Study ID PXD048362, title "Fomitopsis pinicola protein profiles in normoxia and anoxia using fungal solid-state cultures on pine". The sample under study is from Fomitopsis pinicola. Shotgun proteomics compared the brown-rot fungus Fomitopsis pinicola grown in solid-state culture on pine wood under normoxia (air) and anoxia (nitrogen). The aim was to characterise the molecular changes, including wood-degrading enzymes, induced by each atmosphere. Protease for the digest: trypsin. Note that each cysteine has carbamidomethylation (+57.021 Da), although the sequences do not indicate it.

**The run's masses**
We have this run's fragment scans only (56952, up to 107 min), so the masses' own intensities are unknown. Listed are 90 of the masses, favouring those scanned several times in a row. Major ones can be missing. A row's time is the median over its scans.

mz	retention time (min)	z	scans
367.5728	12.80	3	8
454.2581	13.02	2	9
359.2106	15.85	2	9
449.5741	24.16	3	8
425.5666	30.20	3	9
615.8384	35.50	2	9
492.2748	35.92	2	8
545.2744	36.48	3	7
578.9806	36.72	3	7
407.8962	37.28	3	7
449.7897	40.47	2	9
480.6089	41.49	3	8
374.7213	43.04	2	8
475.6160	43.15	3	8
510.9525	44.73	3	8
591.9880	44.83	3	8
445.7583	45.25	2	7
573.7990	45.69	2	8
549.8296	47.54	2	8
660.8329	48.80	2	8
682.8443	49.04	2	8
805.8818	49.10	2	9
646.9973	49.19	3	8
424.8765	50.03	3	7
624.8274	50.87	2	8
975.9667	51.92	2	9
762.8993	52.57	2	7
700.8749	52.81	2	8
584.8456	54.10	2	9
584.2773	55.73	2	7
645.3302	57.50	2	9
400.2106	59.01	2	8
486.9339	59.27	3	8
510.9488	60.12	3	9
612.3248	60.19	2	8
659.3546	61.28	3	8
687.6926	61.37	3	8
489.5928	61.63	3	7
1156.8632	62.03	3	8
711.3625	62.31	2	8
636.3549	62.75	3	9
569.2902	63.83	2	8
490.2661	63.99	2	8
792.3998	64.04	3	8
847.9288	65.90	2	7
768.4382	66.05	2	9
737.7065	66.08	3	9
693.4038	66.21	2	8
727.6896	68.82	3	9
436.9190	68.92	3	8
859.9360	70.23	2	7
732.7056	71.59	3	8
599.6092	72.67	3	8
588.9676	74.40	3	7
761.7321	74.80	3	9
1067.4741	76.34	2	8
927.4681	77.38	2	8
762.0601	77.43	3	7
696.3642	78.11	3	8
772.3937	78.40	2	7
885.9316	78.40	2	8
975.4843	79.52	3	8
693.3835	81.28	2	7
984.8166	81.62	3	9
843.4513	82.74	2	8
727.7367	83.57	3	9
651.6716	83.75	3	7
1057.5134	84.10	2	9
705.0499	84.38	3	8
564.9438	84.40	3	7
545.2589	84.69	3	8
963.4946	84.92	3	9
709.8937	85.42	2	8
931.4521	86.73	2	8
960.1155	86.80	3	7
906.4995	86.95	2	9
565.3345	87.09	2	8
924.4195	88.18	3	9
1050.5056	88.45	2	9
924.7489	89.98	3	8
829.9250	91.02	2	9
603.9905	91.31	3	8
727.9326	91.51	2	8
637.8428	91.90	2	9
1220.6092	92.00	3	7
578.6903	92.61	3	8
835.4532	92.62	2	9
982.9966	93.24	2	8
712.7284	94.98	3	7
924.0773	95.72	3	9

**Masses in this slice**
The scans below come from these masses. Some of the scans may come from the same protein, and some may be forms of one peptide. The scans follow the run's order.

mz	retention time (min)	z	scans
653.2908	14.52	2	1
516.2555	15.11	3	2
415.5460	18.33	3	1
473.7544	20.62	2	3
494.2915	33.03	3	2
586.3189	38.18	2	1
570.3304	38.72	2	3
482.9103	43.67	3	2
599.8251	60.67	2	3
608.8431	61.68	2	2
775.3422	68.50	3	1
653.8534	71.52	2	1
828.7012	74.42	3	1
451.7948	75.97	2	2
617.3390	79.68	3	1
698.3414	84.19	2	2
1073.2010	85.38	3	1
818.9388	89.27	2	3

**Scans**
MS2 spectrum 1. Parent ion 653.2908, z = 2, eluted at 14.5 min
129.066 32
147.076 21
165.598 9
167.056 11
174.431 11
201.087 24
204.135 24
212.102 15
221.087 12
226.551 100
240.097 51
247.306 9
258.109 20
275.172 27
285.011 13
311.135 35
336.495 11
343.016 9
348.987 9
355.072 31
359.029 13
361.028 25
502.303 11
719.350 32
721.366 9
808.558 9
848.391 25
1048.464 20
Assigned peaks: {"204.14": "y2", "275.17": "y3", "502.30": "y5", "719.35": "y7", "848.39": "y8", "1048.46": "y10", "258.11": "b2", "240.10": "b2-18", "311.14": "b3-18"}
Best match: EQAEEGCNIAGK (0.99)
Source protein: DUF1692-domain-containing protein (FOMPIDRAFT_1025000, S8F7A8, Fomitopsis schrenkii)

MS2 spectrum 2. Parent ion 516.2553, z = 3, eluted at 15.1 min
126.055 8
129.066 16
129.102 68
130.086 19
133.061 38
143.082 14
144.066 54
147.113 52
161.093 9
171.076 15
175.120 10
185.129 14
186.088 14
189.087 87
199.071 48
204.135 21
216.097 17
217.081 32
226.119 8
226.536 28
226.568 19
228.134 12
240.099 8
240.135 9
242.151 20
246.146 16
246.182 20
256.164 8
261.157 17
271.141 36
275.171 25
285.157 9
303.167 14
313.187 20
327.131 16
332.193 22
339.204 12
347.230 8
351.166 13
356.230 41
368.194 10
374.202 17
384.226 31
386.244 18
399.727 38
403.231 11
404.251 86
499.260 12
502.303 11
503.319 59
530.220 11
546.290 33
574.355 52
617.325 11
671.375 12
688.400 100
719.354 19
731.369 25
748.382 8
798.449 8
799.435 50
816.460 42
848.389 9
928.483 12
Relative to scan 1, this peptide measures about 241.18 Da heavier. Shared peaks include that scan's y2, y3, y5, y7 and y8.
Assigned peaks: {"147.11": "y1", "204.14": "y2", "275.17": "y3", "502.30": "y5", "719.35": "y7", "848.39": "y8", "129.10": "y1-18", "130.09": "y1-17"}
Best match: LKEQAEEGCNIAGK (0.90)
Source protein: DUF1692-domain-containing protein (FOMPIDRAFT_1025000, S8F7A8, Fomitopsis schrenkii)
Likely also present: DTQNAVGTVK, charge 2, m/z 516.77; its peaks: b2 217.08, y2 246.18, y3 347.23, y4 404.25, y5 503.32, b5 530.22, y6 574.36, y7 688.40, y8 816.46

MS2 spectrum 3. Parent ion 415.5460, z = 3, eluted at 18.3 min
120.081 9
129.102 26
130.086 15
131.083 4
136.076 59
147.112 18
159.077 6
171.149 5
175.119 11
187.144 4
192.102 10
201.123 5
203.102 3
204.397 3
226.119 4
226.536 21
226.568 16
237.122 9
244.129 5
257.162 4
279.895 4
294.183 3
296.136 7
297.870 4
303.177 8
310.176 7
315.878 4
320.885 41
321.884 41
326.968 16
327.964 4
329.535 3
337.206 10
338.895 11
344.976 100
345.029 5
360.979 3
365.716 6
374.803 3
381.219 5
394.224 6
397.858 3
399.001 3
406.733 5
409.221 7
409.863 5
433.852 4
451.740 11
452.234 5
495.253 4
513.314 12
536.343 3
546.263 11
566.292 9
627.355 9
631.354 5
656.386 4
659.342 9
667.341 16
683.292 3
Assigned peaks: {"175.12": "y1", "303.18": "y2", "546.26": "y4", "659.34": "y5", "394.22": "y6^2", "451.74": "y7^2"}
Best match: NDLDKINEQR (0.90)
Source protein: DUF1692-domain-containing protein (FOMPIDRAFT_1025000, S8F7A8, Fomitopsis schrenkii)

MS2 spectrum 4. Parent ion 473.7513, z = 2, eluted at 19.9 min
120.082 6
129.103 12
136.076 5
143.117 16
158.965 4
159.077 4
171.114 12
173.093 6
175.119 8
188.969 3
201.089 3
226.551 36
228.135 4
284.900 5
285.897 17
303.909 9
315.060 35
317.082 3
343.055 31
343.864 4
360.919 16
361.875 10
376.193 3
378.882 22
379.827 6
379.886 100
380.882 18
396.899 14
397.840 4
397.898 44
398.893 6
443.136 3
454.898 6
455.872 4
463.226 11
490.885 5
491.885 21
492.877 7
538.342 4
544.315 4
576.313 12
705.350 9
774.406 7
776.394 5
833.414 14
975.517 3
Assigned peaks: {"175.12": "y1", "376.19": "y3", "463.23": "y4", "576.31": "y5", "705.35": "y6", "776.39": "y7", "833.41": "y8", "171.11": "b2", "143.12": "a2"}
Best match: LGAELSSNR (0.99)
Source protein: F-actin-capping protein subunit alpha (FOMPIDRAFT_152003, S8E4Y4, Fomitopsis schrenkii)

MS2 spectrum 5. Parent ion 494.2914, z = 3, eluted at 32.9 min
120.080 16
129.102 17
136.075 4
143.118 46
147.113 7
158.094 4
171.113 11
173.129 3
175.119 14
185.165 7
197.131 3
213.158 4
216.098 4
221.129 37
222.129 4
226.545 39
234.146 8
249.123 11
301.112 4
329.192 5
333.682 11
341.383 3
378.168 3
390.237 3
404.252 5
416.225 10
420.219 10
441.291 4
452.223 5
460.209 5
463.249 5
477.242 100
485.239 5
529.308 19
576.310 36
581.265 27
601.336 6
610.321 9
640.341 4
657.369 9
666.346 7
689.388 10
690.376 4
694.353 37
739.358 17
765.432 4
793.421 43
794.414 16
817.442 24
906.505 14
Assigned peaks: {"175.12": "y1", "329.19": "y3", "416.23": "y4", "529.31": "y5", "657.37": "y6", "158.09": "y1-17", "640.34": "y6-17"}
Best match: VNKVVGNIQLSPGR (0.90)
Source protein: DUF1692-domain-containing protein (FOMPIDRAFT_1025000, S8F7A8, Fomitopsis schrenkii)
Likely also present: SQVHEIVLVGGSTR, charge 3, m/z 494.61; its peaks: b2 216.10, y4 420.22, b4 452.22, y5 477.24, y6 576.31, b5 581.27, b6 694.35, b7 793.42, b8 906.51

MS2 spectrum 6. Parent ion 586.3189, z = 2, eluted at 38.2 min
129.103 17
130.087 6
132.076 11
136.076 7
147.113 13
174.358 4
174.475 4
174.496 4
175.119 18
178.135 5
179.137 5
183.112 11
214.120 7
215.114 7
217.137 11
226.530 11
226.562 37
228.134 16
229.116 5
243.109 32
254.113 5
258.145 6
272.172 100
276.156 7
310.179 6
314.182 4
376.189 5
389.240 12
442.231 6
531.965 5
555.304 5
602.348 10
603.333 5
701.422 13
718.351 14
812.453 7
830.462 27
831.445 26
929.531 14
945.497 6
Assigned peaks: {"147.11": "y1", "276.16": "y2", "389.24": "y3", "602.35": "y5", "701.42": "y6", "830.46": "y7", "929.53": "y8", "243.11": "b3", "129.10": "y1-18", "130.09": "y1-17", "258.15": "y2-18", "812.45": "y7-18", "215.11": "a3", "442.23": "int VEVN"}
Best match: GGQVEVNVLEK (0.99)
Source protein: COP9 signalosome complex subunit 2 (FOMPIDRAFT_1028754, S8FZ54, Fomitopsis schrenkii)

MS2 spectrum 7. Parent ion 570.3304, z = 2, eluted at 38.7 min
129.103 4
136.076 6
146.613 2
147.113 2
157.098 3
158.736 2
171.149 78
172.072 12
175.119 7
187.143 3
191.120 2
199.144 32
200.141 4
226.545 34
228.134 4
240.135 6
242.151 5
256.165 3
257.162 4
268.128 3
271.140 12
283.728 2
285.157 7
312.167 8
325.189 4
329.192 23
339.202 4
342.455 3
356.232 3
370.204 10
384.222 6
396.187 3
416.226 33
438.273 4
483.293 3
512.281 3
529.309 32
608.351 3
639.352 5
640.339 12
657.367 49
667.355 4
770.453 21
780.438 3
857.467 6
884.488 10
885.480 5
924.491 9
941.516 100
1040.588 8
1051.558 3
Compared with scan 5, the neutral mass is about 341.21 Da lighter. Shared peaks include scan 5's y1, y3, y4, y5 and y6.
Assigned peaks: {"175.12": "y1", "329.19": "y3", "416.23": "y4", "529.31": "y5", "657.37": "y6", "770.45": "y7", "884.49": "y8", "941.52": "y9", "1040.59": "y10", "199.14": "b2", "256.17": "b3", "370.20": "b4", "483.29": "b5", "312.17": "y3-17", "512.28": "y5-17", "639.35": "y6-18", "640.34": "y6-17", "924.49": "y9-17", "171.15": "a2", "129.10": "int VG-28", "157.10": "int VG", "172.07": "int GN", "200.14": "int NI-28", "228.13": "int NI", "242.15": "int IQ", "271.14": "int VGN", "285.16": "int GNI", "384.22": "int VGNI"}
Best match: VVGNIQLSPGR (0.99)
Source protein: DUF1692-domain-containing protein (FOMPIDRAFT_1025000, S8F7A8, Fomitopsis schrenkii)

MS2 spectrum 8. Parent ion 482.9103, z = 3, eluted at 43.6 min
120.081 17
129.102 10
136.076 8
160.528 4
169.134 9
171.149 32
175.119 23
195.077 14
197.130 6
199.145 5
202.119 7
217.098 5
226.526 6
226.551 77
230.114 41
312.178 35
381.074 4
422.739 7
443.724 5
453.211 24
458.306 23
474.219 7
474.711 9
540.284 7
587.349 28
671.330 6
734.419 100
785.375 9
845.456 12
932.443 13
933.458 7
Assigned peaks: {"175.12": "y1", "312.18": "y2", "540.28": "y4", "671.33": "y5", "785.38": "y6", "932.44": "y7", "199.15": "b2", "171.15": "a2", "120.08": "immonium F"}
Best match: VVSTQFNMLDHR (0.99)
Source protein: DUF1692-domain-containing protein (FOMPIDRAFT_1025000, S8F7A8, Fomitopsis schrenkii)

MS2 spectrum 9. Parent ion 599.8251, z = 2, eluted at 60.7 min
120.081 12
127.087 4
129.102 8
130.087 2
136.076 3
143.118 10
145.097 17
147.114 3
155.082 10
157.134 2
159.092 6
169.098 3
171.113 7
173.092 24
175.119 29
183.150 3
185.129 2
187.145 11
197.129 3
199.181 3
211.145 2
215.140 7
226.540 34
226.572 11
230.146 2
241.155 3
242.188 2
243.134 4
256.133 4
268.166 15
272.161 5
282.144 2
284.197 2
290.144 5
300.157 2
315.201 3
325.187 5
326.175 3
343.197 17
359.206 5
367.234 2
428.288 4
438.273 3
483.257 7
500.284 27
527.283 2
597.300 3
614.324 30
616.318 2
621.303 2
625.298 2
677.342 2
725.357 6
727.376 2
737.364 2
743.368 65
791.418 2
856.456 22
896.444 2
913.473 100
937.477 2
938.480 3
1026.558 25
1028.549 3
Assigned peaks: {"175.12": "y1", "290.14": "y2", "500.28": "y4", "614.32": "y5", "743.37": "y6", "856.46": "y7", "913.47": "y8", "1026.56": "y9", "173.09": "b2", "343.20": "b4", "483.26": "y4-17", "597.30": "y5-17", "725.36": "y6-18", "896.44": "y8-17", "155.08": "b2-18", "268.17": "b3-18", "325.19": "b4-18", "438.27": "b5-18", "145.10": "a2", "315.20": "a4", "143.12": "int LG-28", "171.11": "int LG", "183.15": "int PL-28", "187.15": "int TL-28", "197.13": "int TL-18", "211.15": "int PL", "215.14": "int TL", "243.13": "int IE", "272.16": "int TLG", "282.14": "int GIE-18", "284.20": "int LGI", "300.16": "int GIE"}
Best match: ATLGIENPLDR (0.99)
Source protein: DUF1692-domain-containing protein (FOMPIDRAFT_1025000, S8F7A8, Fomitopsis schrenkii)

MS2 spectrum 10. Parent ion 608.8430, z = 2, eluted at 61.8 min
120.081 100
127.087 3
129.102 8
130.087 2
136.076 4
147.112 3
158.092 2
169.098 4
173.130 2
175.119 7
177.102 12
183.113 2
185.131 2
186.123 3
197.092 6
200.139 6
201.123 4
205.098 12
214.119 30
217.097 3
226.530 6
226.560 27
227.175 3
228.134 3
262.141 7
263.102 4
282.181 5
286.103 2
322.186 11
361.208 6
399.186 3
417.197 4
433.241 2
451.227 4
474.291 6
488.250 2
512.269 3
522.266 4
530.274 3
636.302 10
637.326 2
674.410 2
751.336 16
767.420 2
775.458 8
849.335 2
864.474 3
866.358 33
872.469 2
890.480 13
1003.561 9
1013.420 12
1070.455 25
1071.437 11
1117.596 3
Assigned peaks: {"147.11": "y1", "262.14": "y2", "361.21": "y3", "474.29": "y4", "674.41": "y6", "775.46": "y7", "890.48": "y8", "1003.56": "y9", "1117.60": "y10", "214.12": "b2", "129.10": "y1-18", "130.09": "y1-17", "872.47": "y8-18", "197.09": "b2-17", "186.12": "a2", "417.20": "int IDTS"}
Best match: VNIDTSILVDK (0.99)
Source protein: DUF1692-domain-containing protein (FOMPIDRAFT_1025000, S8F7A8, Fomitopsis schrenkii)
Likely also present: FGFDDNAEFR, charge 2, m/z 609.26; its peaks: y1 175.12, b2 205.10, y2 322.19, y3 451.23, y4 522.27, y6 751.34, y7 866.36, y9 1070.46

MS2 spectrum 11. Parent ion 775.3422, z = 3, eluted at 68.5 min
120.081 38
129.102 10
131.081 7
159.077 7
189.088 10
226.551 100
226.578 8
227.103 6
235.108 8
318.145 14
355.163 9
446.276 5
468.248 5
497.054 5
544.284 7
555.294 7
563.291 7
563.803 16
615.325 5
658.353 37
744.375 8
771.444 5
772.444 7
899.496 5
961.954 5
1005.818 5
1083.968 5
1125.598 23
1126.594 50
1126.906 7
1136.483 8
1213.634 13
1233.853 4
Assigned peaks: {"544.28": "y5", "615.33": "y6", "744.38": "y7", "1136.48": "y10", "159.08": "b2", "131.08": "a2", "120.08": "immonium F"}
Best match: ASEDFFESFKNYDEAGSPQR (0.90)
Source protein: COP9 signalosome complex subunit 2 (FOMPIDRAFT_1028754, S8FZ54, Fomitopsis schrenkii)
Likely also present: STFSPEQIPDLTGR, charge 2, m/z 774.39; its peaks: b2 189.09, y4 446.28, y6 658.35, y7 771.44, y8 899.50, y10 1125.60

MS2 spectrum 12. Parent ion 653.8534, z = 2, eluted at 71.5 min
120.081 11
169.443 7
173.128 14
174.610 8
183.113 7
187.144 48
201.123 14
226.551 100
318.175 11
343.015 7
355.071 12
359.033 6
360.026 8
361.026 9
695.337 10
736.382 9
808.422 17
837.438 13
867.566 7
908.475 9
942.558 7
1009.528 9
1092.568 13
Assigned peaks: {"318.18": "y4", "695.34": "y7", "808.42": "y8", "1092.57": "y11", "187.14": "a2"}
Best match: TINGILDYVGGGK (0.90)
Source protein: COP9 signalosome complex subunit 2 (FOMPIDRAFT_1028754, S8FZ54, Fomitopsis schrenkii)

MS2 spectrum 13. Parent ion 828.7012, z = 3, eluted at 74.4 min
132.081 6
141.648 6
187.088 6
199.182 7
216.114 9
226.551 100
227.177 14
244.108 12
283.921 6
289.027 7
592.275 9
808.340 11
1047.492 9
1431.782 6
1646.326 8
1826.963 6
Assigned peaks: {"592.28": "y5", "808.34": "y7", "244.11": "b2", "216.11": "a2"}
Best match: GWSFNRPDSIEQCVSEGWSDK (0.60)
Source protein: DUF1692-domain-containing protein (FOMPIDRAFT_1025000, S8F7A8, Fomitopsis schrenkii), if the peptide is right

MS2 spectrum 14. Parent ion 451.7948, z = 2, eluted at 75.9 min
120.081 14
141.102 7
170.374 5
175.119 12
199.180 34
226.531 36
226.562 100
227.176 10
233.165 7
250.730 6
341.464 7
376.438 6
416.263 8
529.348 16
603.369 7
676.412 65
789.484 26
Assigned peaks: {"175.12": "y1", "416.26": "y3", "529.35": "y4", "676.41": "y5", "227.18": "b2", "199.18": "a2", "120.08": "immonium F"}
Best match: ILFLQLR (0.95)
Source protein: COP9 signalosome complex subunit 2 (FOMPIDRAFT_1028754, S8FZ54, Fomitopsis schrenkii)

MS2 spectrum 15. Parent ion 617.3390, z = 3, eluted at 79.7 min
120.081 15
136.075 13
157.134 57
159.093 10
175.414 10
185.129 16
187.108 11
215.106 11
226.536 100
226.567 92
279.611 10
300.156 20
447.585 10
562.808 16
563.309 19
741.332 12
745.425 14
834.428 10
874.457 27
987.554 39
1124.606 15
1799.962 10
Assigned peaks: {"745.43": "y7", "874.46": "y8", "987.55": "y9", "1124.61": "y10", "562.81": "y10^2", "185.13": "b2", "300.16": "b3", "157.13": "a2", "563.31": "y10^2+i"}
Best match: ALDVLDVHLESGEILAR (0.90)
Source protein: Sec39 domain-containing protein (FOMPIDRAFT_1058329, S8G0W0, Fomitopsis schrenkii)

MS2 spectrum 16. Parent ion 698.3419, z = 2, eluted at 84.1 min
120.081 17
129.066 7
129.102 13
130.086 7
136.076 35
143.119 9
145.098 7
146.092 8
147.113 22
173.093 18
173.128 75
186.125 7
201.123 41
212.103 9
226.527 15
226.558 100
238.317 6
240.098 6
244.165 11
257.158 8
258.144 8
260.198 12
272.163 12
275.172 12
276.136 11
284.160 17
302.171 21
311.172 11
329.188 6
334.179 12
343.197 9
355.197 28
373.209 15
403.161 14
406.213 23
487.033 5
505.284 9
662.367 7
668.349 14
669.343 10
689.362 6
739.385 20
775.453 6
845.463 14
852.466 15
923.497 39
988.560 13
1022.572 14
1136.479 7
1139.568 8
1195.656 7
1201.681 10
Assigned peaks: {"147.11": "y1", "260.20": "y2", "845.46": "y6", "1139.57": "y8", "1136.48": "b8", "129.10": "y1-18", "130.09": "y1-17", "240.10": "b2-17", "403.16": "b3-17", "120.08": "immonium F", "136.08": "immonium Y"}
Best match: QQYMFQYFLK (0.90)
Source protein: DUF1692-domain-containing protein (FOMPIDRAFT_1025000, S8F7A8, Fomitopsis schrenkii)
Likely also present: SITAVAIAYVMQK, charge 2, m/z 697.89; its peaks: b2 201.12, y2 275.17, b3 302.17, b4 373.21, y3 406.21, y4 505.28, y5 668.35, y6 739.39, y7 852.47, y9 1022.57

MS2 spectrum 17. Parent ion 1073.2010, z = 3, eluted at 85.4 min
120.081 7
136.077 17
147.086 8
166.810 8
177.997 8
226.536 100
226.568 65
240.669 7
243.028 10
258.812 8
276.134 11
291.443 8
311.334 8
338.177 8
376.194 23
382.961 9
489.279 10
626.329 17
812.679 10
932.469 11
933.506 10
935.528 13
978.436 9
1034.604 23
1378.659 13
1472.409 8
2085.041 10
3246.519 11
Assigned peaks: {"376.19": "y3", "489.28": "y4", "626.33": "b5", "935.53": "b8", "1034.60": "b9", "120.08": "immonium F"}
Best match: LLDHFPLVVFQTGSGTQSNMN(+0.98)VNEVISNR (0.15); alternatively LLDHFPLVVFQTGSGTQSNMNVN(+0.98)EVISNR (0.15); alternatively LLDHFPLVVFQTGSGTQSN(+0.98)MNVNEVISNR (0.15)
Source protein: fumarate hydratase (DAEQUDRAFT_719946, A0A165UDT2, Daedalea quercina), if the peptide is right

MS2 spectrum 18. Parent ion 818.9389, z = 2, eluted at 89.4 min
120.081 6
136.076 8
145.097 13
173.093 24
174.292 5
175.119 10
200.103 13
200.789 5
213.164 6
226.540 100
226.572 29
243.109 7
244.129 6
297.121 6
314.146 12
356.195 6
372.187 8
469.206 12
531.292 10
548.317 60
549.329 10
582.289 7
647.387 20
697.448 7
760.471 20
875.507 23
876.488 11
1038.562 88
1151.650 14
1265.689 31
Assigned peaks: {"175.12": "y1", "548.32": "y4", "647.39": "y5", "760.47": "y6", "875.51": "y7", "1038.56": "y8", "1151.65": "y9", "1265.69": "y10", "173.09": "b2", "244.13": "b3", "372.19": "b4", "531.29": "y4-17", "469.21": "b5-17", "582.29": "b6-17", "145.10": "a2", "200.10": "int AQ", "243.11": "int QN", "314.15": "int AQN", "356.20": "int QNI", "136.08": "immonium Y"}
Best match: TAAQNIYDLVPYLR (0.99)
Source protein: DUF1692-domain-containing protein (FOMPIDRAFT_1025000, S8F7A8, Fomitopsis schrenkii)

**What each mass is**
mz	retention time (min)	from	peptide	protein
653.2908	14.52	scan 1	EQAEEGCNIAGK	DUF1692-domain-containing protein (S8F7A8)
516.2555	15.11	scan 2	LKEQAEEGCNIAGK	DUF1692-domain-containing protein (S8F7A8)
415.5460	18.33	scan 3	NDLDKINEQR	DUF1692-domain-containing protein (S8F7A8)
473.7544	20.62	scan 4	LGAELSSNR	F-actin-capping protein subunit alpha (S8E4Y4)
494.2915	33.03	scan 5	VNKVVGNIQLSPGR	DUF1692-domain-containing protein (S8F7A8)
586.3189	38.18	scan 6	GGQVEVNVLEK	COP9 signalosome complex subunit 2 (S8FZ54)
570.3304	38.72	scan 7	VVGNIQLSPGR	DUF1692-domain-containing protein (S8F7A8)
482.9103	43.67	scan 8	VVSTQFNMLDHR	DUF1692-domain-containing protein (S8F7A8)
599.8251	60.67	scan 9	ATLGIENPLDR	DUF1692-domain-containing protein (S8F7A8)
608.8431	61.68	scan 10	VNIDTSILVDK	DUF1692-domain-containing protein (S8F7A8)
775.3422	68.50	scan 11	ASEDFFESFKNYDEAGSPQR	COP9 signalosome complex subunit 2 (S8FZ54)
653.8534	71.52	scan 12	TINGILDYVGGGK	COP9 signalosome complex subunit 2 (S8FZ54)
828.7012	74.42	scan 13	GWSFNRPDSIEQCVSEGWSDK (uncertain)	DUF1692-domain-containing protein (S8F7A8), if the peptide is right
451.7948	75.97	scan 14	ILFLQLR	COP9 signalosome complex subunit 2 (S8FZ54)
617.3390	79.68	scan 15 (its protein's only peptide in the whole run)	ALDVLDVHLESGEILAR	Sec39 domain-containing protein (S8G0W0) (rests on one peptide)
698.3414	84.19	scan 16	QQYMFQYFLK	DUF1692-domain-containing protein (S8F7A8)
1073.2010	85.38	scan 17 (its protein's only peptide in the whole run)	LLDHFPLVVFQTGSGTQSNMN(+0.98)VNEVISNR (only a guess)	fumarate hydratase (A0A165UDT2), if the peptide is right (rests on one peptide)
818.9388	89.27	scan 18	TAAQNIYDLVPYLR	DUF1692-domain-containing protein (S8F7A8)

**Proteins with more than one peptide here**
- Scans 1, 2, 3, 5, 7, 8, 9, 10, 16 and 18: 10 peptides of DUF1692-domain-containing protein (FOMPIDRAFT_1025000, S8F7A8, Fomitopsis schrenkii). These scans cover residues 55-65, 129-138, 192-205, 208-221, 225-238, 271-281 and 289-310 of its 419 residues. Scan 13 may belong here too.
- Scans 6, 11, 12 and 14: 4 peptides of COP9 signalosome complex subunit 2 (FOMPIDRAFT_1028754, S8FZ54, Fomitopsis schrenkii). These scans cover residues 81-87, 115-138 and 262-281 of its 481 residues.